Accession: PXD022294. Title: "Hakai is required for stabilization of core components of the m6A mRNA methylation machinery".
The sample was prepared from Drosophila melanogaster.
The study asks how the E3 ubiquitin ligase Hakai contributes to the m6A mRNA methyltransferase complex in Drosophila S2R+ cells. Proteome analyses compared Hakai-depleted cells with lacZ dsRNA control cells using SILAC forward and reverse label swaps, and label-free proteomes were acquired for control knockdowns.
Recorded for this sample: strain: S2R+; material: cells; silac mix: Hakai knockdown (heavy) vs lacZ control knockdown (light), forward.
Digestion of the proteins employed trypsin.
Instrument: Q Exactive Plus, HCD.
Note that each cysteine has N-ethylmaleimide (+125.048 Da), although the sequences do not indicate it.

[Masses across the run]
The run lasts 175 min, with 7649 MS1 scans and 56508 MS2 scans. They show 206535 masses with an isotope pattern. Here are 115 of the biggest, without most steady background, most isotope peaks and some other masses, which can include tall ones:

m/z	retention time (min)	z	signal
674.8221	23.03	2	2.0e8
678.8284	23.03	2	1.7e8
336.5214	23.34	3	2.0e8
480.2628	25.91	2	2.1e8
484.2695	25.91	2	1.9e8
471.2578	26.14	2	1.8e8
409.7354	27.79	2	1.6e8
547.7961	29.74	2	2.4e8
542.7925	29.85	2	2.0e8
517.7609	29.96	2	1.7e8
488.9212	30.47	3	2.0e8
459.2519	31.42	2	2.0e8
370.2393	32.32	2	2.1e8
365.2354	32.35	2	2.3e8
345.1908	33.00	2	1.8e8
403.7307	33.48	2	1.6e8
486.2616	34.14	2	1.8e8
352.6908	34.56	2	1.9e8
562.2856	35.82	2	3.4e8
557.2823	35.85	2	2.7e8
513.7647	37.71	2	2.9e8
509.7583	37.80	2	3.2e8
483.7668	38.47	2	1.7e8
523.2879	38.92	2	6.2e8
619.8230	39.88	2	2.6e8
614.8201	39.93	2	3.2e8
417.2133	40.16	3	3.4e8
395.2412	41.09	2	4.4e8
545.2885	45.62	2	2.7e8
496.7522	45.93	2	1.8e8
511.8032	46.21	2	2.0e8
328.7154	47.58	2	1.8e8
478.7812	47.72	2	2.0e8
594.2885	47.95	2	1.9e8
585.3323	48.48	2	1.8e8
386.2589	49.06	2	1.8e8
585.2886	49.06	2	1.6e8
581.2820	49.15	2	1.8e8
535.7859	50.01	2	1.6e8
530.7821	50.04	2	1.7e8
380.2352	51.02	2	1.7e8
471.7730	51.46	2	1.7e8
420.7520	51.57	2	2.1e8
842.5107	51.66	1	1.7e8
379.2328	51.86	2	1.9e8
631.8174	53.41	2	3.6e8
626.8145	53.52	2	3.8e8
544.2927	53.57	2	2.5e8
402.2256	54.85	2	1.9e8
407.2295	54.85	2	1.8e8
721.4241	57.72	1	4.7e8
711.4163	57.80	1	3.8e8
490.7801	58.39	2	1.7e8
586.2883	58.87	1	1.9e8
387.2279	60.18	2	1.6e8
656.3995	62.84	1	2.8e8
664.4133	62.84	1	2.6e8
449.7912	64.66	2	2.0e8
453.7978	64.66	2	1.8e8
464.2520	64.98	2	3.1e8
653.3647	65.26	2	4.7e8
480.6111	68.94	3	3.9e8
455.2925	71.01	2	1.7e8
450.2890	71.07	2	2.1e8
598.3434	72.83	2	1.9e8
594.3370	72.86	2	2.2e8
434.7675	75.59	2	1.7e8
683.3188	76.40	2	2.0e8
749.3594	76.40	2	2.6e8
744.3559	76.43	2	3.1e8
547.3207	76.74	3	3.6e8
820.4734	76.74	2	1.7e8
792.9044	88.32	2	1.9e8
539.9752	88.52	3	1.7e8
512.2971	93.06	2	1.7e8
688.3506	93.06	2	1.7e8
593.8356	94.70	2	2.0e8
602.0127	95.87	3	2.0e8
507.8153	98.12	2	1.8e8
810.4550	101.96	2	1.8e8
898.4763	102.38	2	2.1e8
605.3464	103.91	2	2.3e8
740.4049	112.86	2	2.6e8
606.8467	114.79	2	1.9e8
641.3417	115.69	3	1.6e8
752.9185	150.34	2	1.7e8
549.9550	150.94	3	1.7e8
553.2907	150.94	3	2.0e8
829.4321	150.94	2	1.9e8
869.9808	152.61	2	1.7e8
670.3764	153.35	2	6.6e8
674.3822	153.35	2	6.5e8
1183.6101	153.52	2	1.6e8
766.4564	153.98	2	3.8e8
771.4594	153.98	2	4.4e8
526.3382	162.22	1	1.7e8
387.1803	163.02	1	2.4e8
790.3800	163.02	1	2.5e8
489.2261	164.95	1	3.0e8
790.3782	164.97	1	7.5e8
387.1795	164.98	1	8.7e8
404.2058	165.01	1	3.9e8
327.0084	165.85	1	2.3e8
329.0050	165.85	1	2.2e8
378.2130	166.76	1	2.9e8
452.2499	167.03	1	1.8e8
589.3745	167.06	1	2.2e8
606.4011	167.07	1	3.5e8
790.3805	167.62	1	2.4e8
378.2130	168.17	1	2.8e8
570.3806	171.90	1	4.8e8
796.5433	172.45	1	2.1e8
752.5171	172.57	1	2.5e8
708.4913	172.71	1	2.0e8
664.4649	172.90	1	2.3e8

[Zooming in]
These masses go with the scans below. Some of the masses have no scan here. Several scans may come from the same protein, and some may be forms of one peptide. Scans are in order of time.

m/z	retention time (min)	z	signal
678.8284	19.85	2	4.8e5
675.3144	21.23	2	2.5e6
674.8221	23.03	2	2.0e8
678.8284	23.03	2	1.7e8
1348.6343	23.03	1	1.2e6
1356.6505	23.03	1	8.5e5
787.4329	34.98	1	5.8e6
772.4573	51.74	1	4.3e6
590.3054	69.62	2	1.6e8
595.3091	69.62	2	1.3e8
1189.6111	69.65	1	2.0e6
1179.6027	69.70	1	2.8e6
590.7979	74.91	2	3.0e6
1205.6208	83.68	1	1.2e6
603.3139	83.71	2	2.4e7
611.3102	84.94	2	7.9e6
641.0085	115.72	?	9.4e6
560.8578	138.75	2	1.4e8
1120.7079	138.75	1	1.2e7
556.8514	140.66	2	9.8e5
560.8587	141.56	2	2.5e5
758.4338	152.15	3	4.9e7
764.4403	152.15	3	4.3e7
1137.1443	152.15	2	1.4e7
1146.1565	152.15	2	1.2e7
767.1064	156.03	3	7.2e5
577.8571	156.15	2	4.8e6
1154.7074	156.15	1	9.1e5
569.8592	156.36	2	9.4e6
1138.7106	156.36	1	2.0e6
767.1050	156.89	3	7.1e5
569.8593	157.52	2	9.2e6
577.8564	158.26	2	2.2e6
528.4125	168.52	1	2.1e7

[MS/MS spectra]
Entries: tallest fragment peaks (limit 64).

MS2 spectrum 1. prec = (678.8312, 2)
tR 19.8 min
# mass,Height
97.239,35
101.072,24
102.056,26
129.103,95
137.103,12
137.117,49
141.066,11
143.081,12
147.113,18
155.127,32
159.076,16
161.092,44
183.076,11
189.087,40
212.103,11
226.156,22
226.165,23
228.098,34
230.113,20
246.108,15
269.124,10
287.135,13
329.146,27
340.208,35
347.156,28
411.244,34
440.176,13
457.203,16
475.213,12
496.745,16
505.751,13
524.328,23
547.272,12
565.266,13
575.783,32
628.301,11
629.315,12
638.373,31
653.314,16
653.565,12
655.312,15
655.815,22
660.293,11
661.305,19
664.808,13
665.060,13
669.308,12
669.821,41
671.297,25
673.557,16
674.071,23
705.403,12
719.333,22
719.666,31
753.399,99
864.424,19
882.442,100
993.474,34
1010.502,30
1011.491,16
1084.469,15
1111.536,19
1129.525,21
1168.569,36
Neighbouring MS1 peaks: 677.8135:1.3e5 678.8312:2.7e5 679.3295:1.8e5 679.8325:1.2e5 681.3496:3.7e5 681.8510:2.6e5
Rank 1: TSGTQEDNLANAK[+8.0142]
Reliability: 99%
Fragment annotation: 155.127 = y1+ +K[+8.0142] | 226.165 = y2+ +A | 340.208 = y3+ +N | 411.244 = y4+ +A | 524.328 = y5+ +L | 638.373 = y6+ +N | 753.399 = y7+ +D | 882.442 = y8+ +E | 1010.502 = y9+ +Q | 505.751 = y9++ | 1111.536 = y10+ +T | 1168.569 = y11+ +G | 628.301 = y12++ +S | 189.087 = b2+ +TS | 246.108 = b3+ +G | 347.156 = b4+ +T | 475.213 = b5+ +Q | 137.117 = y1-H2O+ | 864.424 = y8-H2O+ | 993.474 = y9-NH3+ | 496.745 = y9-H2O++ | 547.272 = y10-H2O++ | 575.783 = y11-H2O++ | 228.098 = b3-H2O+ | 329.146 = b4-H2O+ | 457.203 = b5-H2O+ | 161.092 = a2+ | 669.821 = precursor-H2O++ | 141.066 = internal-GT-H2O | 159.076 = internal-GT | 212.103 = internal-TQ-H2O | 230.113 = internal-TQ | 269.124 = internal-GTQ-H2O | 287.135 = internal-GTQ | 101.072 = Imm-Q | 102.056 = Imm-E

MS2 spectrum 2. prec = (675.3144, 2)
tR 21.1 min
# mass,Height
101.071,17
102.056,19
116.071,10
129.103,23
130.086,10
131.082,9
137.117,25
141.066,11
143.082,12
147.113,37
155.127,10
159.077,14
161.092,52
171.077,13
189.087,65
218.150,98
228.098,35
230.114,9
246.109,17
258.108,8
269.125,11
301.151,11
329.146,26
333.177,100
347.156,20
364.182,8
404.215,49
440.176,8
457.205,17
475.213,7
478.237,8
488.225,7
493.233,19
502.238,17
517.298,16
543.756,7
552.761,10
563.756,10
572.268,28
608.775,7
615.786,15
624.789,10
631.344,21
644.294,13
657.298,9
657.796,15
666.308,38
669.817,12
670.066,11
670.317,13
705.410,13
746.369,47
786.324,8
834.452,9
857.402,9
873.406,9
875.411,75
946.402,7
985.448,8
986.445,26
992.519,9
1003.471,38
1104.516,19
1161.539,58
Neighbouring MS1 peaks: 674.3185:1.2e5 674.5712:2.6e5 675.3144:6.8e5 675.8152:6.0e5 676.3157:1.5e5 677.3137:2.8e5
Against scan 1, the neutral mass is about 7.03 Da lighter. Recurring here: scan 1's b2+, b3+, b4+ and b5+. Shifted by that mass: that scan's y3+ to 333.177, y4+ to 404.215, y5+ to 517.298, y6+ to 631.344, y7+ to 746.369.
Rank 1: TSGTQEDNLAN[+0.9840]AK
Reliability: 99%
Fragment annotation: 147.113 = y1+ +K | 218.150 = y2+ +A | 333.177 = y3+ +N[+0.9840] | 404.215 = y4+ +A | 517.298 = y5+ +L | 631.344 = y6+ +N | 746.369 = y7+ +D | 875.411 = y8+ +E | 1003.471 = y9+ +Q | 502.238 = y9++ | 1104.516 = y10+ +T | 552.761 = y10++ | 1161.539 = y11+ +G | 624.789 = y12++ +S | 189.087 = b2+ +TS | 246.109 = b3+ +G | 347.156 = b4+ +T | 475.213 = b5+ +Q | 129.103 = y1-H2O+ | 130.086 = y1-NH3+ | 857.402 = y8-H2O+ | 986.445 = y9-NH3+ | 493.233 = y9-H2O++ | 543.756 = y10-H2O++ | 572.268 = y11-H2O++ | 615.786 = y12-H2O++ | 171.077 = b2-H2O+ | 228.098 = b3-H2O+ | 329.146 = b4-H2O+ | 457.205 = b5-H2O+ | 161.092 = a2+ | 666.308 = precursor-H2O++ | 131.082 = internal-GT-CO | 141.066 = internal-GT-H2O | 159.077 = internal-GT | 230.114 = internal-TQ | 258.108 = internal-QE | 101.071 = Imm-Q | 102.056 = Imm-E

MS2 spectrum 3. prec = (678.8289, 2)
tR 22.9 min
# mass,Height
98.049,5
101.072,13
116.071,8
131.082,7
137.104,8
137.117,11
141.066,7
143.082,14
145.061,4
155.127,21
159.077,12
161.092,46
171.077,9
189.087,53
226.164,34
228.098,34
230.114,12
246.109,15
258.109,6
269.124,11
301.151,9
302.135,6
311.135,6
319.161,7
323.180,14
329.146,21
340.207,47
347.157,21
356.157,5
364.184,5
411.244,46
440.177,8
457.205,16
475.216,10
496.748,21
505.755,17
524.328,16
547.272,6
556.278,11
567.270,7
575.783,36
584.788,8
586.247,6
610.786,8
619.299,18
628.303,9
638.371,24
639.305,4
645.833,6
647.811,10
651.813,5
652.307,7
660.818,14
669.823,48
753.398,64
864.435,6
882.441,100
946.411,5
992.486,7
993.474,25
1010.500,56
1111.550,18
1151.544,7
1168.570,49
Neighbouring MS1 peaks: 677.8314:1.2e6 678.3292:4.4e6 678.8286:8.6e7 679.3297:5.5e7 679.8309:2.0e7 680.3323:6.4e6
The same precursor as scan 1, but 3 min later. Recurring here: that scan's y6+, y7+, y8+, y9+, y9++, y10+, y11+ and y12++.
Rank 1: TSGTQEDNLANAK[+8.0142]
Reliability: 99%
Fragment annotation: 155.127 = y1+ +K[+8.0142] | 226.164 = y2+ +A | 340.207 = y3+ +N | 411.244 = y4+ +A | 524.328 = y5+ +L | 638.371 = y6+ +N | 753.398 = y7+ +D | 882.441 = y8+ +E | 1010.500 = y9+ +Q | 505.755 = y9++ | 1111.550 = y10+ +T | 556.278 = y10++ | 1168.570 = y11+ +G | 584.788 = y11++ | 628.303 = y12++ +S | 189.087 = b2+ +TS | 246.109 = b3+ +G | 347.157 = b4+ +T | 475.216 = b5+ +Q | 946.411 = b9+ | 137.117 = y1-H2O+ | 323.180 = y3-NH3+ | 864.435 = y8-H2O+ | 992.486 = y9-H2O+ | 993.474 = y9-NH3+ | 496.748 = y9-H2O++ | 547.272 = y10-H2O++ | 1151.544 = y11-NH3+ | 575.783 = y11-H2O++ | 619.299 = y12-H2O++ | 171.077 = b2-H2O+ | 228.098 = b3-H2O+ | 329.146 = b4-H2O+ | 457.205 = b5-H2O+ | 586.247 = b6-H2O+ | 161.092 = a2+ | 319.161 = a4+ | 669.823 = precursor-H2O++ | 131.082 = internal-GT-CO | 141.066 = internal-GT-H2O | 145.061 = internal-SG | 159.077 = internal-GT | 230.114 = internal-TQ | 258.109 = internal-QE | 101.072 = Imm-Q

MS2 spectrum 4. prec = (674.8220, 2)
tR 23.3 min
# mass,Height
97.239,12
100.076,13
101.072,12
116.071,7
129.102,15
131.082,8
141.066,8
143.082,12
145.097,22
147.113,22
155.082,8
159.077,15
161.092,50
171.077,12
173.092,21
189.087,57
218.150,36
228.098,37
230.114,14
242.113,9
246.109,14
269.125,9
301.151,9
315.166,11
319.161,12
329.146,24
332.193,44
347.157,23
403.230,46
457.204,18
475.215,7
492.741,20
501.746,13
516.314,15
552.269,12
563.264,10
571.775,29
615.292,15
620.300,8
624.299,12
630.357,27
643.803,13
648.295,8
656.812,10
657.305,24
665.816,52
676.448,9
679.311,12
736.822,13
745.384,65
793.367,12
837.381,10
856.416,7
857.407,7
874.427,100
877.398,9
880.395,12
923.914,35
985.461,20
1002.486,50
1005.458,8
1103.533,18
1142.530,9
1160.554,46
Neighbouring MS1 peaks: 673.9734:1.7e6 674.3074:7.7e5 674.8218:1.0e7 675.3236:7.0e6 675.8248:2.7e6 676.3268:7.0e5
Compared with scan 2, the neutral mass is about 0.98 Da lighter. The peaks in common include that scan's b2+, b3+, b4+, b5+, y1+ and y2+. Moved by the same mass: that scan's y3+ to 332.193, y4+ to 403.230, y5+ to 516.314, y6+ to 630.357, y7+ to 745.384.
Rank 1: TSGTQEDNLANAK
Reliability: 99%
Fragment annotation: 147.113 = y1+ +K | 218.150 = y2+ +A | 332.193 = y3+ +N | 403.230 = y4+ +A | 516.314 = y5+ +L | 630.357 = y6+ +N | 745.384 = y7+ +D | 874.427 = y8+ +E | 1002.486 = y9+ +Q | 501.746 = y9++ | 1103.533 = y10+ +T | 552.269 = y10++ | 1160.554 = y11+ +G | 624.299 = y12++ +S | 189.087 = b2+ +TS | 246.109 = b3+ +G | 347.157 = b4+ +T | 475.215 = b5+ +Q | 129.102 = y1-H2O+ | 315.166 = y3-NH3+ | 856.416 = y8-H2O+ | 857.407 = y8-NH3+ | 985.461 = y9-NH3+ | 492.741 = y9-H2O++ | 571.775 = y11-H2O++ | 615.292 = y12-H2O++ | 171.077 = b2-H2O+ | 228.098 = b3-H2O+ | 329.146 = b4-H2O+ | 457.204 = b5-H2O+ | 161.092 = a2+ | 319.161 = a4+ | 665.816 = precursor-H2O++ | 131.082 = internal-GT-CO | 141.066 = internal-GT-H2O | 159.077 = internal-GT | 230.114 = internal-TQ | 101.072 = Imm-Q

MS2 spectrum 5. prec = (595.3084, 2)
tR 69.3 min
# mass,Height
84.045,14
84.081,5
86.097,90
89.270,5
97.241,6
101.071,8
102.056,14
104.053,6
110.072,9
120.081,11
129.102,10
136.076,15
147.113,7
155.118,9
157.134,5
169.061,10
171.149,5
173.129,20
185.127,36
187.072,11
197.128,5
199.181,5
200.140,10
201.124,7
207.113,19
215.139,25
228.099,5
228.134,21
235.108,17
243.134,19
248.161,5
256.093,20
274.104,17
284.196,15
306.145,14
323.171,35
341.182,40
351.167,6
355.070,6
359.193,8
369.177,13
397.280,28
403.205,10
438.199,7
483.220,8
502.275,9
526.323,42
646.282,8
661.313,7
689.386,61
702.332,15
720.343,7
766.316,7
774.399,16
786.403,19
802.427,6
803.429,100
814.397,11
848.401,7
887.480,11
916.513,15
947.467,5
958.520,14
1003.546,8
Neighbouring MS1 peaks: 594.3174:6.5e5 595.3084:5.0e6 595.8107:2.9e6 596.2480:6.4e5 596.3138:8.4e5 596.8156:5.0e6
Rank 1: EGSINYELVR[+10.0083]
Reliability: 99%
Fragment annotation: 185.127 = y1+ +R[+10.0083] | 284.196 = y2+ +V | 397.280 = y3+ +L | 526.323 = y4+ +E | 689.386 = y5+ +Y | 803.429 = y6+ +N | 916.513 = y7+ +I | 1003.546 = y8+ +S | 502.275 = y8++ | 187.072 = b2+ +EG | 274.104 = b3+ +S | 786.403 = y6-NH3+ | 169.061 = b2-H2O+ | 256.093 = b3-H2O+ | 369.177 = b4-H2O+ | 483.220 = b5-H2O+ | 646.282 = b6-H2O+ | 102.056 = a1+ | 173.129 = internal-SI-CO | 200.140 = internal-IN-CO | 201.124 = internal-SI | 215.139 = internal-EL-CO | 228.134 = internal-IN | 243.134 = internal-EL | 84.045 = Imm-E-H2O | 86.097 = Imm-L/I | 136.076 = Imm-Y

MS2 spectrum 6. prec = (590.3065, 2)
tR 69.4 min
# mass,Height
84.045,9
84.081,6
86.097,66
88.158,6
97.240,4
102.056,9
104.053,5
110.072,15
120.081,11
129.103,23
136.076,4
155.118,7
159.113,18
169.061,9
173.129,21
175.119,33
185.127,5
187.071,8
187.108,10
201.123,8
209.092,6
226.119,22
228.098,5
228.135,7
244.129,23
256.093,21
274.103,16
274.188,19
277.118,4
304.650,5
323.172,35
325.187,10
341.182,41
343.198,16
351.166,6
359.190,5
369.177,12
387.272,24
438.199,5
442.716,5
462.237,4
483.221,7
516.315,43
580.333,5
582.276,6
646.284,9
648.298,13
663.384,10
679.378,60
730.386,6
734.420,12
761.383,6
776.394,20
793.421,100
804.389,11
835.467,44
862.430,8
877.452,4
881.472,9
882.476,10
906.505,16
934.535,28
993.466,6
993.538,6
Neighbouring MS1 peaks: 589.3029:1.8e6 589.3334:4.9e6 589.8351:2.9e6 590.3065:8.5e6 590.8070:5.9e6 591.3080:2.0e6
Relative to scan 5, the neutral mass is about 10.00 Da lighter. Shared peaks include that scan's b2+ and b3+. Shifted by that mass: that scan's y1+ to 175.119, y2+ to 274.188, y3+ to 387.272, y4+ to 516.315, y5+ to 679.378.
Rank 1: EGSINYELVR
Reliability: 99%
Fragment annotation: 175.119 = y1+ +R | 274.188 = y2+ +V | 387.272 = y3+ +L | 516.315 = y4+ +E | 679.378 = y5+ +Y | 793.421 = y6+ +N | 906.505 = y7+ +I | 993.538 = y8+ +S | 187.071 = b2+ +EG | 274.103 = b3+ +S | 776.394 = y6-NH3+ | 169.061 = b2-H2O+ | 256.093 = b3-H2O+ | 369.177 = b4-H2O+ | 483.221 = b5-H2O+ | 646.284 = b6-H2O+ | 102.056 = a1+ | 173.129 = internal-SI-CO | 201.123 = internal-SI | 228.135 = internal-IN | 84.045 = Imm-E-H2O | 86.097 = Imm-L/I | 136.076 = Imm-Y
Probable co-eluting peptide: DKVTAFIVER (2+), giving 244.129 = b2+ | 343.198 = b3+ | 663.384 = y5+ | 734.420 = y6+ | 835.467 = y7+ | 934.535 = y8+

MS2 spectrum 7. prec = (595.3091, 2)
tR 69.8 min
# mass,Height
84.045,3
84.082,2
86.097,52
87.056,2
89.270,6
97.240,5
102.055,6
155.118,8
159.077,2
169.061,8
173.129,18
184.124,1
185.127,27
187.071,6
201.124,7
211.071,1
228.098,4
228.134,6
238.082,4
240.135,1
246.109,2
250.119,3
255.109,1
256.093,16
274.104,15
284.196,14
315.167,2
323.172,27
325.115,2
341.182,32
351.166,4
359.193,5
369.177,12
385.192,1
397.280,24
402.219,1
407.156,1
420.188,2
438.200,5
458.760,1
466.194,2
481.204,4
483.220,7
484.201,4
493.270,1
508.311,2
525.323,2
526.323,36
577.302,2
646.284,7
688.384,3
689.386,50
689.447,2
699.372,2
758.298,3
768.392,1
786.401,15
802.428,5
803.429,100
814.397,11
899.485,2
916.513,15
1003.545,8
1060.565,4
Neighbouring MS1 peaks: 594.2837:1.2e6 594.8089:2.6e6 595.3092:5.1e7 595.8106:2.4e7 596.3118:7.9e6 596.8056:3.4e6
The same precursor as scan 5 and at about the same time. Recurring here: that scan's y1+, y2+, y3+, y4+, y5+, y6+, y7+ and y8+.
Rank 1: EGSINYELVR[+10.0083]
Reliability: 99%
Fragment annotation: 185.127 = y1+ +R[+10.0083] | 284.196 = y2+ +V | 397.280 = y3+ +L | 526.323 = y4+ +E | 689.386 = y5+ +Y | 803.429 = y6+ +N | 402.219 = y6++ | 916.513 = y7+ +I | 458.760 = y7++ | 1003.545 = y8+ +S | 1060.565 = y9+ +G | 187.071 = b2+ +EG | 274.104 = b3+ +S | 508.311 = y4-H2O+ | 786.401 = y6-NH3+ | 899.485 = y7-NH3+ | 493.270 = y8-H2O++ | 169.061 = b2-H2O+ | 256.093 = b3-H2O+ | 369.177 = b4-H2O+ | 483.220 = b5-H2O+ | 484.201 = b5-NH3+ | 646.284 = b6-H2O+ | 102.055 = a1+ | 159.077 = a2+ | 246.109 = a3+ | 173.129 = internal-SI-CO | 201.124 = internal-SI | 228.134 = internal-IN | 315.167 = internal-SIN | 407.156 = internal-NYE | 84.045 = Imm-E-H2O | 86.097 = Imm-L/I | 87.056 = Imm-N

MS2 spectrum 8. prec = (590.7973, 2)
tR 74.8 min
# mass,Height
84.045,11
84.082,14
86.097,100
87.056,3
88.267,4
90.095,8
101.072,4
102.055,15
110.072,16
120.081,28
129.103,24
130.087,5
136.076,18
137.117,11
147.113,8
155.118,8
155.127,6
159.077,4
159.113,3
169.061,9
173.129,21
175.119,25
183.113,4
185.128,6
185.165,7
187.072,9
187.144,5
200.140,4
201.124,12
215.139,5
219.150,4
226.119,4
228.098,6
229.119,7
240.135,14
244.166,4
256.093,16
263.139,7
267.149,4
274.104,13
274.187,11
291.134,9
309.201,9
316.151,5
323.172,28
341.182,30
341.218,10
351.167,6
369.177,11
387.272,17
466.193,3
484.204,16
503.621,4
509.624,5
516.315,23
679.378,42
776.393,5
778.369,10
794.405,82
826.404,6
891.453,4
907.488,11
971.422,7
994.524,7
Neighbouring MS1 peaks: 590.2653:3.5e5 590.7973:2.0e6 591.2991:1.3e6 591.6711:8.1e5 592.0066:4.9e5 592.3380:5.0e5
Compared with scan 6, the neutral mass is about 0.98 Da heavier. Recurring here: scan 6's b2+, b3+, y1+, y2+, y3+, y4+ and y5+. Shifted by that mass: that scan's y6+ to 794.405, y7+ to 907.488, y8+ to 994.524.
Rank 1: EGSIN[+0.9840]YELVR
Reliability: 99%
Fragment annotation: 175.119 = y1+ +R | 274.187 = y2+ +V | 387.272 = y3+ +L | 516.315 = y4+ +E | 679.378 = y5+ +Y | 794.405 = y6+ +N[+0.9840] | 907.488 = y7+ +I | 994.524 = y8+ +S | 187.072 = b2+ +EG | 274.104 = b3+ +S | 776.393 = y6-H2O+ | 169.061 = b2-H2O+ | 256.093 = b3-H2O+ | 369.177 = b4-H2O+ | 484.204 = b5-H2O+ | 102.055 = a1+ | 159.077 = a2+ | 173.129 = internal-SI-CO | 183.113 = internal-SI-H2O | 201.124 = internal-SI | 229.119 = internal-IN[+0.9840] | 316.151 = internal-SIN[+0.9840] | 84.045 = Imm-E-H2O | 86.097 = Imm-L/I | 136.076 = Imm-Y

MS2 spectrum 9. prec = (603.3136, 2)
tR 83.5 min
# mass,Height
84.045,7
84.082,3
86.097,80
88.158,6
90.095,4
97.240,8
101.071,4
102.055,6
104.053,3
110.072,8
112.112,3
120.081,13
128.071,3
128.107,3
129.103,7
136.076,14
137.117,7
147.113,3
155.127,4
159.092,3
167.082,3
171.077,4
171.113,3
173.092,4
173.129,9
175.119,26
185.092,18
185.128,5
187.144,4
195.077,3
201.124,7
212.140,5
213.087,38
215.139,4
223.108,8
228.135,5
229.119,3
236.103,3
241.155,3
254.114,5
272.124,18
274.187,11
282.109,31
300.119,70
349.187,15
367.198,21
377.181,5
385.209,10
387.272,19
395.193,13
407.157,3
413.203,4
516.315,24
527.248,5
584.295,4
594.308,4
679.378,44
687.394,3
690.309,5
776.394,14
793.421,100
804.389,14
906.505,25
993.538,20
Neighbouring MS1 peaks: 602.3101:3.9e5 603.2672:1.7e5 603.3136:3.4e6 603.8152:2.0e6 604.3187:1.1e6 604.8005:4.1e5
Relative to scan 6, this peptide measures about 26.01 Da heavier. Shared peaks include scan 6's y1+, y2+, y3+, y4+, y5+, y6+, y7+ and y8+. Moved by the same mass: scan 6's b2+ to 213.087, b3+ to 300.119.
Rank 1: [+26.0157]-EGSINYELVR
Reliability: 90%
Fragment annotation: 175.119 = y1+ +R | 274.187 = y2+ +V | 387.272 = y3+ +L | 516.315 = y4+ +E | 679.378 = y5+ +Y | 793.421 = y6+ +N | 906.505 = y7+ +I | 993.538 = y8+ +S | 213.087 = b2+ +[+26.0157]-EG | 300.119 = b3+ +S | 413.203 = b4+ +I | 527.248 = b5+ +N | 690.309 = b6+ +Y | 776.394 = y6-NH3+ | 195.077 = b2-H2O+ | 282.109 = b3-H2O+ | 395.193 = b4-H2O+ | 128.071 = a1+ | 185.092 = a2+ | 272.124 = a3+ | 385.209 = a4+ | 594.308 = precursor-H2O++ | 173.129 = internal-SI-CO | 201.124 = internal-SI | 228.135 = internal-IN | 407.157 = internal-NYE | 84.045 = Imm-E-H2O | 86.097 = Imm-L/I | 102.055 = Imm-E | 136.076 = Imm-Y

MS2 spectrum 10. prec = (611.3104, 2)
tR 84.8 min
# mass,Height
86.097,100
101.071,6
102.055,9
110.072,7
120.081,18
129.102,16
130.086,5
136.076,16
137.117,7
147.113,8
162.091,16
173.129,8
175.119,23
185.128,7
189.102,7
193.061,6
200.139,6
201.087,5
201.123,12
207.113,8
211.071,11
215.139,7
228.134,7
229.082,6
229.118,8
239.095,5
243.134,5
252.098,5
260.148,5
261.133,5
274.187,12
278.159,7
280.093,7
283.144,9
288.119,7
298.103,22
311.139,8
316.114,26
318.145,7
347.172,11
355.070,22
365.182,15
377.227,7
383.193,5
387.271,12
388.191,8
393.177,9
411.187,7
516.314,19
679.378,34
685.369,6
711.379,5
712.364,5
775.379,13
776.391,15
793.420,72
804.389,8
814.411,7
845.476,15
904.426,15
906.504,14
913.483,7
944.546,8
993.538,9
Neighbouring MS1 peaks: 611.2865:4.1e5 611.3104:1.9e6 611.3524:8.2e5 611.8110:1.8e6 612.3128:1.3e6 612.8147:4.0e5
Compared with scan 6, this peptide measures about 42.01 Da heavier. Shared peaks include scan 6's y1+, y2+, y3+, y4+, y5+, y6+, y7+ and y8+. Shifted by that mass: that scan's b2+ to 229.082, b3+ to 316.114.
Rank 1: [+42.0106]-EGSINYELVR
Reliability: 85%
Fragment annotation: 175.119 = y1+ +R | 274.187 = y2+ +V | 387.271 = y3+ +L | 516.314 = y4+ +E | 679.378 = y5+ +Y | 793.420 = y6+ +N | 906.504 = y7+ +I | 993.538 = y8+ +S | 229.082 = b2+ +[+42.0106]-EG | 316.114 = b3+ +S | 776.391 = y6-NH3+ | 211.071 = b2-H2O+ | 298.103 = b3-H2O+ | 411.187 = b4-H2O+ | 201.087 = a2+ | 288.119 = a3+ | 173.129 = internal-SI-CO | 200.139 = internal-IN-CO | 201.123 = internal-SI | 215.139 = internal-EL-CO | 228.134 = internal-IN | 243.134 = internal-EL | 86.097 = Imm-L/I | 102.055 = Imm-E | 136.076 = Imm-Y

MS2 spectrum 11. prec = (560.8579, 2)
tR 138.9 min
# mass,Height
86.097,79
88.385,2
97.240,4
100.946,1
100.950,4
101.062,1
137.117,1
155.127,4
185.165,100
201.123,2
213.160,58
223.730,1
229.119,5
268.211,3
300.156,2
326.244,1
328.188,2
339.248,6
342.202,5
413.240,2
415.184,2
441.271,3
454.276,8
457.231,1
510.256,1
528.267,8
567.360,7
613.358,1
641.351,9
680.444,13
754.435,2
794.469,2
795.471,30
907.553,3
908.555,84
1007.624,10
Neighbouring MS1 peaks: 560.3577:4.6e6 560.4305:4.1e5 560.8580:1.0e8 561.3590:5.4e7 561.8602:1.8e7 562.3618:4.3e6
Rank 1: IVIDLIDAIK[+8.0142]
Reliability: 99%
Fragment annotation: 155.127 = y1+ +K[+8.0142] | 268.211 = y2+ +I | 339.248 = y3+ +A | 454.276 = y4+ +D | 567.360 = y5+ +I | 680.444 = y6+ +L | 795.471 = y7+ +D | 908.555 = y8+ +I | 1007.624 = y9+ +V | 213.160 = b2+ +IV | 326.244 = b3+ +I | 441.271 = b4+ +D | 137.117 = y1-H2O+ | 185.165 = a2+ | 201.123 = internal-ID-CO | 229.119 = internal-ID | 300.156 = internal-IDA | 328.188 = internal-VID | 342.202 = internal-IDL | 413.240 = internal-LIDA | 457.231 = internal-DLID | 86.097 = Imm-L/I

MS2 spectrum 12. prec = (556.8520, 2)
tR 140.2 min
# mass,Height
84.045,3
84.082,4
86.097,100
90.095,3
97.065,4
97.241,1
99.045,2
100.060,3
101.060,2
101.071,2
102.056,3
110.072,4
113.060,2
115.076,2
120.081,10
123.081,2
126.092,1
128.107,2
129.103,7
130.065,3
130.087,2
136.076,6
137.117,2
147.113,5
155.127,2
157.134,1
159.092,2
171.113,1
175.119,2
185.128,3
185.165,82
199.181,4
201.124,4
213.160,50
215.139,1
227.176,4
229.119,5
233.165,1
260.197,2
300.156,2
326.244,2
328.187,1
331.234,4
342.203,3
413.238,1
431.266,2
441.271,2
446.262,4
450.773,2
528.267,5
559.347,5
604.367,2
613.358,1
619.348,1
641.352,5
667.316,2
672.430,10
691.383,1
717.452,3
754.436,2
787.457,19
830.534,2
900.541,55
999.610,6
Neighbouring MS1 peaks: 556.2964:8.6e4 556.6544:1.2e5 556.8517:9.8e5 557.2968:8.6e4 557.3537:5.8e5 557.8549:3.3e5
Against scan 11, the neutral mass is about 8.01 Da lighter. Shared peaks include scan 11's b2+, b3+ and b4+. Moved by the same mass: that scan's y1+ to 147.113, y2+ to 260.197, y3+ to 331.234, y4+ to 446.262, y5+ to 559.347.
Rank 1: IVIDLIDAIK
Reliability: 99%
Fragment annotation: 147.113 = y1+ +K | 260.197 = y2+ +I | 331.234 = y3+ +A | 446.262 = y4+ +D | 559.347 = y5+ +I | 672.430 = y6+ +L | 787.457 = y7+ +D | 900.541 = y8+ +I | 450.773 = y8++ | 999.610 = y9+ +V | 213.160 = b2+ +IV | 326.244 = b3+ +I | 441.271 = b4+ +D | 129.103 = y1-H2O+ | 130.087 = y1-NH3+ | 185.165 = a2+ | 157.134 = internal-AI-CO | 185.128 = internal-AI | 199.181 = internal-LI-CO | 201.124 = internal-ID-CO | 227.176 = internal-LI | 229.119 = internal-ID | 300.156 = internal-IDA | 328.187 = internal-VID | 342.203 = internal-IDL | 413.238 = internal-LIDA | 84.082 = Imm-K-NH3 | 86.097 = Imm-L/I

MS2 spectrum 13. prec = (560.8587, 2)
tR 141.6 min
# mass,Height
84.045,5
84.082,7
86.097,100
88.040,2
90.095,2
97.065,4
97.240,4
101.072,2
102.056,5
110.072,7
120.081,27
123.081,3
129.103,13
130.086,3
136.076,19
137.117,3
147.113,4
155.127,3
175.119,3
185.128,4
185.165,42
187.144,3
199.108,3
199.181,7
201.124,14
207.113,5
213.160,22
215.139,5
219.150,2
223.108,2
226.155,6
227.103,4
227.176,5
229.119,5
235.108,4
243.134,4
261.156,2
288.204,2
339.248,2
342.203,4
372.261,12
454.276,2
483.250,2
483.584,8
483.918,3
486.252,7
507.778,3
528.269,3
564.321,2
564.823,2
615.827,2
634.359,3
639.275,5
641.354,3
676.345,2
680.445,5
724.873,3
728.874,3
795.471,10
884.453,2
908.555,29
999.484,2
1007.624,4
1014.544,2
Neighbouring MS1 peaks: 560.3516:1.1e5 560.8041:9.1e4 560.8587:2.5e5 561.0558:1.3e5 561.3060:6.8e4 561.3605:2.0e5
Same precursor as scan 11, but 3 min later. Recurring here: scan 11's b2+, y1+, y3+, y4+, y6+, y7+, y8+ and y9+.
Rank 1: IVIDLIDAIK[+8.0142]
Reliability: 99%
Fragment annotation: 155.127 = y1+ +K[+8.0142] | 339.248 = y3+ +AI | 454.276 = y4+ +D | 680.445 = y6+ +LI | 795.471 = y7+ +D | 908.555 = y8+ +I | 1007.624 = y9+ +V | 213.160 = b2+ +IV | 137.117 = y1-H2O+ | 185.165 = a2+ | 185.128 = internal-AI | 199.181 = internal-LI-CO | 201.124 = internal-ID-CO | 227.176 = internal-LI | 229.119 = internal-ID | 342.203 = internal-IDL | 86.097 = Imm-L/I | 88.040 = Imm-D

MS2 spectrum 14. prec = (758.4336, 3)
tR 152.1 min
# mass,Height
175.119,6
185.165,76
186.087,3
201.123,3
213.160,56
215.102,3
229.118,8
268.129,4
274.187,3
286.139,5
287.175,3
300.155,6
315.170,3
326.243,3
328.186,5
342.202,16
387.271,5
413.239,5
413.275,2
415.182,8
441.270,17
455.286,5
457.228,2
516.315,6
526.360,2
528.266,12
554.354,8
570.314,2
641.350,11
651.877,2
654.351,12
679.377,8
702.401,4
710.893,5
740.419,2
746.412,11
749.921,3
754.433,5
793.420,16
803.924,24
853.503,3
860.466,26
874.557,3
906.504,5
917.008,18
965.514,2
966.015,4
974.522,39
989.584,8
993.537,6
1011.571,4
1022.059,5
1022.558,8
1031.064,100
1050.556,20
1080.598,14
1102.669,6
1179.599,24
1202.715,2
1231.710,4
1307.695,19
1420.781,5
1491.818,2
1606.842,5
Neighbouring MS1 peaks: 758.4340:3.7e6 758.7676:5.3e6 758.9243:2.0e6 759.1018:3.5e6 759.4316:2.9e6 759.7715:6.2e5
Against scan 6, this peptide measures about 1093.68 Da heavier. Recurring here: that scan's y1+, y2+, y3+, y4+, y5+, y6+, y7+ and y8+.
Rank 1: IVIDLIDAIKEGSINYELVR
Reliability: 99%
Fragment annotation: 175.119 = y1+ +R | 274.187 = y2+ +V | 387.271 = y3+ +L | 516.315 = y4+ +E | 679.377 = y5+ +Y | 793.420 = y6+ +N | 906.504 = y7+ +I | 993.537 = y8+ +S | 1050.556 = y9+ +G | 1179.599 = y10+ +E | 1307.695 = y11+ +K | 654.351 = y11++ | 1420.781 = y12+ +I | 710.893 = y12++ | 1491.818 = y13+ +A | 746.412 = y13++ | 1606.842 = y14+ +D | 803.924 = y14++ | 860.466 = y15++ +I | 917.008 = y16++ +L | 974.522 = y17++ +D | 1031.064 = y18++ +I | 1080.598 = y19++ +V | 213.160 = b2+ +IV | 326.243 = b3+ +I | 441.270 = b4+ +D | 554.354 = b5+ +L | 853.503 = b8+ +IDA | 965.514 = y17-H2O++ | 966.015 = y17-NH3++ | 1022.059 = y18-H2O++ | 1022.558 = y18-NH3++ | 185.165 = a2+ | 413.275 = a4+ | 526.360 = a5+ | 201.123 = internal-SI | 229.118 = internal-ID | 300.155 = internal-IDA | 328.186 = internal-VID | 342.202 = internal-IDL | 413.239 = internal-LIDA | 455.286 = internal-IDLI | 457.228 = internal-DLID

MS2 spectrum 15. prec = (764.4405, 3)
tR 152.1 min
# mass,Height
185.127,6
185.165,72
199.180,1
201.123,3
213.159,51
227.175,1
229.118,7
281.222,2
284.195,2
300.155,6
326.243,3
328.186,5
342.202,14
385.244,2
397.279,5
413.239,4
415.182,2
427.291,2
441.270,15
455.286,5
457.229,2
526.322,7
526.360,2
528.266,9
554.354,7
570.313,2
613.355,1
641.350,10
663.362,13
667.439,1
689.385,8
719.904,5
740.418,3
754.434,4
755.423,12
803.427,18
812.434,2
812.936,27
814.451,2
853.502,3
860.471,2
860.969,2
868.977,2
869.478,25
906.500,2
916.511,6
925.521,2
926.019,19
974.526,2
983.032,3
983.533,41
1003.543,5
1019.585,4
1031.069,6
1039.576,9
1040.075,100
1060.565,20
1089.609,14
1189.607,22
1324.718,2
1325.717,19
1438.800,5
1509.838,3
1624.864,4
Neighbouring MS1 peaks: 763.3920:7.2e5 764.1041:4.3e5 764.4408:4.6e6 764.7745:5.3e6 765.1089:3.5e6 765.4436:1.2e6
Compared with scan 14, this peptide measures about 18.02 Da heavier. Recurring here: that scan's b2+, b3+, b4+, b5+ and b8+. Shifted by that mass, divided by the ion's charge: scan 14's y11+ to 1325.717, y11++ to 663.362, y12+ to 1438.800, y12++ to 719.904, y13+ to 1509.838.
Rank 1: IVIDLIDAIK[+8.0142]EGSINYELVR[+10.0083]
Reliability: 99%
Fragment annotation: 185.127 = y1+ +R[+10.0083] | 284.195 = y2+ +V | 397.279 = y3+ +L | 526.322 = y4+ +E | 689.385 = y5+ +Y | 803.427 = y6+ +N | 916.511 = y7+ +I | 1003.543 = y8+ +S | 1060.565 = y9+ +G | 1189.607 = y10+ +E | 1325.717 = y11+ +K[+8.0142] | 663.362 = y11++ | 1438.800 = y12+ +I | 719.904 = y12++ | 1509.838 = y13+ +A | 755.423 = y13++ | 1624.864 = y14+ +D | 812.936 = y14++ | 869.478 = y15++ +I | 926.019 = y16++ +L | 983.533 = y17++ +D | 1040.075 = y18++ +I | 1089.609 = y19++ +V | 213.159 = b2+ +IV | 326.243 = b3+ +I | 441.270 = b4+ +D | 554.354 = b5+ +L | 667.439 = b6+ +I | 853.502 = b8+ +DA | 860.471 = y15-H2O++ | 860.969 = y15-NH3++ | 974.526 = y17-H2O++ | 1031.069 = y18-H2O++ | 185.165 = a2+ | 526.360 = a5+ | 199.180 = internal-LI-CO | 201.123 = internal-SI | 227.175 = internal-LI | 229.118 = internal-ID | 300.155 = internal-IDA | 328.186 = internal-VID | 342.202 = internal-IDL | 413.239 = internal-LIDA | 455.286 = internal-IDLI | 457.229 = internal-DLID

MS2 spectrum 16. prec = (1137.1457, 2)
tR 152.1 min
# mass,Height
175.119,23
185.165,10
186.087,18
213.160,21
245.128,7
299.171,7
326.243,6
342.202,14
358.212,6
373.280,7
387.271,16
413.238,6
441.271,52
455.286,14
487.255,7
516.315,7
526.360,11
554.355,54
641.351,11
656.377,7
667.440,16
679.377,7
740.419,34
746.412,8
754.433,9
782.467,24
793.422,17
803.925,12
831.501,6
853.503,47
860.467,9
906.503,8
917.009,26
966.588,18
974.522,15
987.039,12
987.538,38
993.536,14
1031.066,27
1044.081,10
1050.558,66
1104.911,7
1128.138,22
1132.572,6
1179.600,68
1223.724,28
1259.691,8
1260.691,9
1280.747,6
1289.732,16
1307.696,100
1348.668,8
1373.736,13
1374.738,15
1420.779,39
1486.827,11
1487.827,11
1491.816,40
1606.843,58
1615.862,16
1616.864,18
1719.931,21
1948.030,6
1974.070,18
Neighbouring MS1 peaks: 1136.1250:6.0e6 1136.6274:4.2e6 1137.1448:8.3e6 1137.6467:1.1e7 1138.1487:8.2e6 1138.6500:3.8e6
The same neutral mass as scan 14, at another charge and at about the same time. Recurring here: that scan's y13+, y13++, y14+, y14++, y15++, y16++, y17++ and y18++.
Rank 1: IVIDLIDAIKEGSINYELVR
Reliability: 99%
Fragment annotation: 175.119 = y1+ +R | 387.271 = y3+ +LV | 516.315 = y4+ +E | 679.377 = y5+ +Y | 793.422 = y6+ +N | 906.503 = y7+ +I | 993.536 = y8+ +S | 1050.558 = y9+ +G | 1179.600 = y10+ +E | 1307.696 = y11+ +K | 1420.779 = y12+ +I | 1491.816 = y13+ +A | 746.412 = y13++ | 1606.843 = y14+ +D | 803.925 = y14++ | 1719.931 = y15+ +I | 860.467 = y15++ | 917.009 = y16++ +L | 1948.030 = y17+ +D | 974.522 = y17++ | 1031.066 = y18++ +I | 213.160 = b2+ +IV | 326.243 = b3+ +I | 441.271 = b4+ +D | 554.355 = b5+ +L | 667.440 = b6+ +I | 782.467 = b7+ +D | 853.503 = b8+ +A | 966.588 = b9+ +I | 1223.724 = b11+ +KE | 1280.747 = b12+ +G | 185.165 = a2+ | 526.360 = a5+ | 1128.138 = precursor-H2O++ | 342.202 = internal-IDL | 413.238 = internal-LIDA | 455.286 = internal-IDLI

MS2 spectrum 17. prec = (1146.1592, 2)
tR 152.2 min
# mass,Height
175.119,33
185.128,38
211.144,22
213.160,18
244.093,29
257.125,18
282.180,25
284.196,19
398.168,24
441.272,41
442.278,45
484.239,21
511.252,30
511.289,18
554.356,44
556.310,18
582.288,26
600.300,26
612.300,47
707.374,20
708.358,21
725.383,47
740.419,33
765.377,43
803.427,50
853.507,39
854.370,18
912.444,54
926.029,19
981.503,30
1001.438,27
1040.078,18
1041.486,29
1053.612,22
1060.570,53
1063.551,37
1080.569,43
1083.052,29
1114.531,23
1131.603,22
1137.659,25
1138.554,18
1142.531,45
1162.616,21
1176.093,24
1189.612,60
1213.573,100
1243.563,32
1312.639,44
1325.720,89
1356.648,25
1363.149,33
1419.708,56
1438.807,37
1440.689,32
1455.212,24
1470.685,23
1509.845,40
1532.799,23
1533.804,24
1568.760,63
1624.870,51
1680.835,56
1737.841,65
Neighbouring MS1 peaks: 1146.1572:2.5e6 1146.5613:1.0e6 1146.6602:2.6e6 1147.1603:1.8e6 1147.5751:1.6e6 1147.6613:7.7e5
Same neutral mass as scan 15, at another charge and at about the same time. Recurring here: scan 15's y9+, y10+, y11+, y12+, y13+, y14+, y16++ and y18++.
Rank 1: IVIDLIDAIK[+8.0142]EGSINYELVR[+10.0083]
Reliability: 99%
Fragment annotation: 185.128 = y1+ +R[+10.0083] | 284.196 = y2+ +V | 803.427 = y6+ | 1060.570 = y9+ +GSI | 1189.612 = y10+ +E | 1325.720 = y11+ +K[+8.0142] | 1438.807 = y12+ +I | 1509.845 = y13+ +A | 1624.870 = y14+ +D | 926.029 = y16++ +LI | 1040.078 = y18++ +ID | 213.160 = b2+ +IV | 441.272 = b4+ +ID | 554.356 = b5+ +L | 853.507 = b8+ +IDA

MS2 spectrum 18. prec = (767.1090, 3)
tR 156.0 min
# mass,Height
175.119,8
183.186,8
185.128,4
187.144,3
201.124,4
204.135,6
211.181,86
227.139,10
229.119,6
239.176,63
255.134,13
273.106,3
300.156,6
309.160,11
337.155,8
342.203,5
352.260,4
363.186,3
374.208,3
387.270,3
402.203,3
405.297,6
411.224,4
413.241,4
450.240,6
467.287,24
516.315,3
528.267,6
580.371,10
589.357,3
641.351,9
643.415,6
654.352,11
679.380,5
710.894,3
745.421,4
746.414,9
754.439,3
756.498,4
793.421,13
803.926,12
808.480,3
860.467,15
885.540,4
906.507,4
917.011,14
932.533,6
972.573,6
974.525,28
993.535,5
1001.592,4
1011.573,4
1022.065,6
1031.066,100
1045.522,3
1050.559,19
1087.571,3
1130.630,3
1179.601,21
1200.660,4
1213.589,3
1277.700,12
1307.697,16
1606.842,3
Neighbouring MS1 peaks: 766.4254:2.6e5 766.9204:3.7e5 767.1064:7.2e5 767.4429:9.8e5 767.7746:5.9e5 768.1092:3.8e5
Compared with scan 14, this peptide measures about 26.03 Da heavier. The peaks in common include scan 14's y12++, y13++, y14+, y14++, y15++, y16++, y17++ and y18++. Shifted by that mass: scan 14's b3+ to 352.260, b4+ to 467.287, b5+ to 580.371.
Rank 1: [+26.0157]-IVIDLIDAIKEGSINYELVR
Reliability: 80%
Fragment annotation: 175.119 = y1+ +R | 387.270 = y3+ +LV | 516.315 = y4+ +E | 679.380 = y5+ +Y | 793.421 = y6+ +N | 906.507 = y7+ +I | 993.535 = y8+ +S | 1050.559 = y9+ +G | 1179.601 = y10+ +E | 1307.697 = y11+ +K | 654.352 = y11++ | 710.894 = y12++ +I | 746.414 = y13++ +A | 1606.842 = y14+ +D | 803.926 = y14++ | 860.467 = y15++ +I | 917.011 = y16++ +L | 974.525 = y17++ +D | 1031.066 = y18++ +I | 239.176 = b2+ +[+26.0157]-IV | 352.260 = b3+ +I | 467.287 = b4+ +D | 580.371 = b5+ +L | 808.480 = b7+ +ID | 1022.065 = y18-H2O++ | 211.181 = a2+ | 185.128 = internal-AI | 201.124 = internal-SI | 229.119 = internal-ID | 300.156 = internal-IDA | 342.203 = internal-IDL | 413.241 = internal-LIDA

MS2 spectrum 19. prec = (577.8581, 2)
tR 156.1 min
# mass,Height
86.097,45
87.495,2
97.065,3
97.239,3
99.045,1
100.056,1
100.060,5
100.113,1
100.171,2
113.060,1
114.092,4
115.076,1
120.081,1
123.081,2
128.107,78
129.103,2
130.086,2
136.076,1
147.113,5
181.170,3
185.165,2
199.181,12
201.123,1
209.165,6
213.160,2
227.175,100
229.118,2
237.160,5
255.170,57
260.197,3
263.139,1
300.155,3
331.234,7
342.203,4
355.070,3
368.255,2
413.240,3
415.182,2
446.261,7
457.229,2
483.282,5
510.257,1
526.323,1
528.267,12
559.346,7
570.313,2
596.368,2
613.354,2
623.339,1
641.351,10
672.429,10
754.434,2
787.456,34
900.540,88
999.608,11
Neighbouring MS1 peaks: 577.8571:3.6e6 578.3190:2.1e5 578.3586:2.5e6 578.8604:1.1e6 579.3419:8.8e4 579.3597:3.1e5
Against scan 12, this peptide measures about 42.01 Da heavier. Shared peaks include that scan's y2+, y3+, y4+, y5+, y6+, y7+, y8+ and y9+. Shifted by that mass: that scan's b2+ to 255.170, b3+ to 368.255, b4+ to 483.282.
Rank 1: [+42.0106]-IVIDLIDAIK
Reliability: 85%
Fragment annotation: 147.113 = y1+ +K | 260.197 = y2+ +I | 331.234 = y3+ +A | 446.261 = y4+ +D | 559.346 = y5+ +I | 672.429 = y6+ +L | 787.456 = y7+ +D | 900.540 = y8+ +I | 999.608 = y9+ +V | 255.170 = b2+ +[+42.0106]-IV | 368.255 = b3+ +I | 483.282 = b4+ +D | 596.368 = b5+ +L | 129.103 = y1-H2O+ | 130.086 = y1-NH3+ | 237.160 = b2-H2O+ | 128.107 = a1+ | 227.175 = a2+ | 185.165 = internal-VI-CO | 201.123 = internal-ID-CO | 213.160 = internal-VI | 229.118 = internal-ID | 300.155 = internal-IDA | 342.203 = internal-IDL | 413.240 = internal-LIDA | 457.229 = internal-DLID | 86.097 = Imm-L/I

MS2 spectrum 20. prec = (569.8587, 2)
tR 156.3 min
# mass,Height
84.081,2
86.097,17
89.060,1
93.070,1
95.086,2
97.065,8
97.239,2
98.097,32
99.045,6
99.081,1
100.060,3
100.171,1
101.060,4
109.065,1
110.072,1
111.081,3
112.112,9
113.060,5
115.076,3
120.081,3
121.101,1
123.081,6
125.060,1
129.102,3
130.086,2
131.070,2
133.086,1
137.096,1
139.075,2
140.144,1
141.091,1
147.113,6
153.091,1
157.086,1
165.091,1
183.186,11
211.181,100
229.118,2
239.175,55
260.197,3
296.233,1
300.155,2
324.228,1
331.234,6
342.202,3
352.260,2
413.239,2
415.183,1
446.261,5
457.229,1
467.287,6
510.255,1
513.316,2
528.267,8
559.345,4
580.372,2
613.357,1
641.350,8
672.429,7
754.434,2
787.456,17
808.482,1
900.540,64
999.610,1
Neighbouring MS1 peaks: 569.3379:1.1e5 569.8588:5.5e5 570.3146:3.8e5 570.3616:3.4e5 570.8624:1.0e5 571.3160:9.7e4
Compared with scan 12, this peptide measures about 26.01 Da heavier. Shared peaks include that scan's y2+, y3+, y4+, y5+, y6+, y7+, y8+ and y9+. Moved by the same mass: that scan's b2+ to 239.175, b3+ to 352.260, b4+ to 467.287.
Rank 1: [+26.0157]-IVIDLIDAIK
Reliability: 85%
Fragment annotation: 147.113 = y1+ +K | 260.197 = y2+ +I | 331.234 = y3+ +A | 446.261 = y4+ +D | 559.345 = y5+ +I | 672.429 = y6+ +L | 787.456 = y7+ +D | 900.540 = y8+ +I | 999.610 = y9+ +V | 239.175 = b2+ +[+26.0157]-IV | 352.260 = b3+ +I | 467.287 = b4+ +D | 580.372 = b5+ +L | 808.482 = b7+ +ID | 129.102 = y1-H2O+ | 130.086 = y1-NH3+ | 112.112 = a1+ | 211.181 = a2+ | 229.118 = internal-ID | 300.155 = internal-IDA | 342.202 = internal-IDL | 413.239 = internal-LIDA | 457.229 = internal-DLID | 84.081 = Imm-K-NH3 | 86.097 = Imm-L/I

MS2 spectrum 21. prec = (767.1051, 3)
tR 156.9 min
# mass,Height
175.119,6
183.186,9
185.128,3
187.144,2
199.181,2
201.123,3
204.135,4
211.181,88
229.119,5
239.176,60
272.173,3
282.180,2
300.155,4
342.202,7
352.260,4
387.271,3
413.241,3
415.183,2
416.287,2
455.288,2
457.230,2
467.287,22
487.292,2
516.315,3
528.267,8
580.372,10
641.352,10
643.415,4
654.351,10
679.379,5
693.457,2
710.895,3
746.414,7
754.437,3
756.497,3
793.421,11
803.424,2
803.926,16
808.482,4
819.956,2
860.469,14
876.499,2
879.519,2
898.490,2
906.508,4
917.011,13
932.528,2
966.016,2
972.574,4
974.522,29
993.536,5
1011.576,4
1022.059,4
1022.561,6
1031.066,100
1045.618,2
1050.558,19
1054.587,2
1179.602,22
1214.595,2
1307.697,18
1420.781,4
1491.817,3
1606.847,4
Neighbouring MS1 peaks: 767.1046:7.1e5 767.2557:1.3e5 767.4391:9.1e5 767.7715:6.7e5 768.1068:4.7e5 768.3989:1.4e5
Against scan 14, this peptide measures about 26.01 Da heavier. Recurring here: that scan's y13+, y13++, y14+, y14++, y15++, y16++, y17++ and y18++. Moved by the same mass: scan 14's b2+ to 239.176, b3+ to 352.260, b4+ to 467.287, b5+ to 580.372, b8+ to 879.519.
Rank 1: [+26.0157]-IVIDLIDAIKEGSINYELVR
Reliability: 80%
Fragment annotation: 175.119 = y1+ +R | 387.271 = y3+ +LV | 516.315 = y4+ +E | 679.379 = y5+ +Y | 793.421 = y6+ +N | 906.508 = y7+ +I | 993.536 = y8+ +S | 1050.558 = y9+ +G | 1179.602 = y10+ +E | 1307.697 = y11+ +K | 654.351 = y11++ | 1420.781 = y12+ +I | 710.895 = y12++ | 1491.817 = y13+ +A | 746.414 = y13++ | 1606.847 = y14+ +D | 803.926 = y14++ | 860.469 = y15++ +I | 917.011 = y16++ +L | 974.522 = y17++ +D | 1031.066 = y18++ +I | 239.176 = b2+ +[+26.0157]-IV | 352.260 = b3+ +I | 467.287 = b4+ +D | 580.372 = b5+ +L | 693.457 = b6+ +I | 808.482 = b7+ +D | 879.519 = b8+ +A | 966.016 = y17-NH3++ | 1022.059 = y18-H2O++ | 1022.561 = y18-NH3++ | 1054.587 = b19-NH3++ | 211.181 = a2+ | 185.128 = internal-AI | 201.123 = internal-SI | 229.119 = internal-ID | 300.155 = internal-IDA | 342.202 = internal-IDL | 413.241 = internal-LIDA | 455.288 = internal-IDLI | 457.230 = internal-DLID

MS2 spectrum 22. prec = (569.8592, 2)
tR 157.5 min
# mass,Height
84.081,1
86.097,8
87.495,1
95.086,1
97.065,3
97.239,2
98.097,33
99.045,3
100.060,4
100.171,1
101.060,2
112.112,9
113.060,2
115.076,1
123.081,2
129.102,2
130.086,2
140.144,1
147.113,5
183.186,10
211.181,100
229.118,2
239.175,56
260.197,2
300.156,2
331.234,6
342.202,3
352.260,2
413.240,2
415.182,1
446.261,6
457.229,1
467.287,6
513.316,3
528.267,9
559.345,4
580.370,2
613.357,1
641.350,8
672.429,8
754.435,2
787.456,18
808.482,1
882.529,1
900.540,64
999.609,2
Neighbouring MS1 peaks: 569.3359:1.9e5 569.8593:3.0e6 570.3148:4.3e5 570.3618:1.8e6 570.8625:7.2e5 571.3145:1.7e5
The same precursor as scan 20. Shared peaks include that scan's y2+, y3+, y4+, y5+, y6+, y7+, y8+ and y9+.
Rank 1: [+26.0157]-IVIDLIDAIK
Reliability: 80%
Fragment annotation: 147.113 = y1+ +K | 260.197 = y2+ +I | 331.234 = y3+ +A | 446.261 = y4+ +D | 559.345 = y5+ +I | 672.429 = y6+ +L | 787.456 = y7+ +D | 900.540 = y8+ +I | 999.609 = y9+ +V | 239.175 = b2+ +[+26.0157]-IV | 352.260 = b3+ +I | 467.287 = b4+ +D | 580.370 = b5+ +L | 808.482 = b7+ +ID | 129.102 = y1-H2O+ | 130.086 = y1-NH3+ | 882.529 = y8-H2O+ | 112.112 = a1+ | 211.181 = a2+ | 229.118 = internal-ID | 300.156 = internal-IDA | 342.202 = internal-IDL | 413.240 = internal-LIDA | 457.229 = internal-DLID | 84.081 = Imm-K-NH3 | 86.097 = Imm-L/I

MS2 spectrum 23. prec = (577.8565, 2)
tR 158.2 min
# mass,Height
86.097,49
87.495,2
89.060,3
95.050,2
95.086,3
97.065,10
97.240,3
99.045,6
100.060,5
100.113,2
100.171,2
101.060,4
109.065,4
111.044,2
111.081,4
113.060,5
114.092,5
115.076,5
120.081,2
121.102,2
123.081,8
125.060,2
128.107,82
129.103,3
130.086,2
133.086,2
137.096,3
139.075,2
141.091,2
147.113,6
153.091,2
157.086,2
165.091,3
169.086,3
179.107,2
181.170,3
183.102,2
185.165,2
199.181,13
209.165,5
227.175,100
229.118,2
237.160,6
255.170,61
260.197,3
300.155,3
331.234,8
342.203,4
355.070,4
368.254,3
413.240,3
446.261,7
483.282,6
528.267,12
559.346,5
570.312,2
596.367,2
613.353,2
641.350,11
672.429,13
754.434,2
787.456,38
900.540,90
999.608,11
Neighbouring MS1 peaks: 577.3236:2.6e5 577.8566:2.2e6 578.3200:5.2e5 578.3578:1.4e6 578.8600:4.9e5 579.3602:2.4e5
Same precursor as scan 19, but 2 min later. Shared peaks include that scan's y2+, y3+, y4+, y5+, y6+, y7+, y8+ and y9+.
Rank 1: [+42.0106]-IVIDLIDAIK
Reliability: 80%
Fragment annotation: 147.113 = y1+ +K | 260.197 = y2+ +I | 331.234 = y3+ +A | 446.261 = y4+ +D | 559.346 = y5+ +I | 672.429 = y6+ +L | 787.456 = y7+ +D | 900.540 = y8+ +I | 999.608 = y9+ +V | 255.170 = b2+ +[+42.0106]-IV | 368.254 = b3+ +I | 483.282 = b4+ +D | 596.367 = b5+ +L | 129.103 = y1-H2O+ | 130.086 = y1-NH3+ | 237.160 = b2-H2O+ | 128.107 = a1+ | 227.175 = a2+ | 229.118 = internal-ID | 300.155 = internal-IDA | 342.203 = internal-IDL | 413.240 = internal-LIDA | 86.097 = Imm-L/I

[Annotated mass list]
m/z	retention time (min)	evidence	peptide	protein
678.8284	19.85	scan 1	TSGTQEDNLANAK[+8.0142]	Fim
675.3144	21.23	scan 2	TSGTQEDNLAN[+0.9840]AK	Fim
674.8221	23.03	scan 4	TSGTQEDNLANAK	Fim
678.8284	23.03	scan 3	TSGTQEDNLANAK[+8.0142]	Fim
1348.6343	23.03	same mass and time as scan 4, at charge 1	TSGTQEDNLANAK	Fim
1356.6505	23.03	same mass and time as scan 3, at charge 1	TSGTQEDNLANAK[+8.0142]	Fim
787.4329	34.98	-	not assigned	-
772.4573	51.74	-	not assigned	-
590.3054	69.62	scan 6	EGSINYELVR	Fim
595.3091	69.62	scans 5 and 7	EGSINYELVR[+10.0083]	Fim
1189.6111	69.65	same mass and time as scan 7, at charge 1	EGSINYELVR[+10.0083]	Fim
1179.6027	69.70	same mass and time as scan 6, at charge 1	EGSINYELVR	Fim
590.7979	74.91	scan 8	EGSIN[+0.9840]YELVR	Fim
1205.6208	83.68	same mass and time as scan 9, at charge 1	[+26.0157]-EGSINYELVR	Fim
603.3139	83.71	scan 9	[+26.0157]-EGSINYELVR	Fim
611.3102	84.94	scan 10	[+42.0106]-EGSINYELVR	Fim
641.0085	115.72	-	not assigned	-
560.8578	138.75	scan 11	IVIDLIDAIK[+8.0142]	Fim
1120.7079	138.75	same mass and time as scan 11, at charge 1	IVIDLIDAIK[+8.0142]	Fim
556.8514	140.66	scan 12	IVIDLIDAIK	Fim
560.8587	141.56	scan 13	IVIDLIDAIK[+8.0142]	Fim
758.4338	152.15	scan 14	IVIDLIDAIKEGSINYELVR	Fim
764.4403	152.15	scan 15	IVIDLIDAIK[+8.0142]EGSINYELVR[+10.0083]	Fim
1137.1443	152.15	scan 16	IVIDLIDAIKEGSINYELVR	Fim
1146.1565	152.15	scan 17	IVIDLIDAIK[+8.0142]EGSINYELVR[+10.0083]	Fim
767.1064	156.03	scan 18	[+26.0157]-IVIDLIDAIKEGSINYELVR (uncertain)	Fim, if the peptide is right
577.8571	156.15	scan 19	[+42.0106]-IVIDLIDAIK	Fim
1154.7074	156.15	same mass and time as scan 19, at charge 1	[+42.0106]-IVIDLIDAIK	Fim
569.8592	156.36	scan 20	[+26.0157]-IVIDLIDAIK	Fim
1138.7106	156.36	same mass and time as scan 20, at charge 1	[+26.0157]-IVIDLIDAIK	Fim
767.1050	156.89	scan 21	[+26.0157]-IVIDLIDAIKEGSINYELVR (uncertain)	Fim, if the peptide is right
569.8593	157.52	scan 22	[+26.0157]-IVIDLIDAIK (uncertain)	Fim, if the peptide is right
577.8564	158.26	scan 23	[+42.0106]-IVIDLIDAIK (uncertain)	Fim, if the peptide is right
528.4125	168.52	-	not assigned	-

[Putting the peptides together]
- Scans 1, 2, 3, 4, 5, 6, 7, 8, 9, 10, 11, 12, 13, 14, 15, 16, 17, 19 and 20: 4 peptides of Fimbrin (Fim, O61604). These scans cover residues 548-580 of its 640 residues. Scans 18, 21, 22 and 23 may belong here too.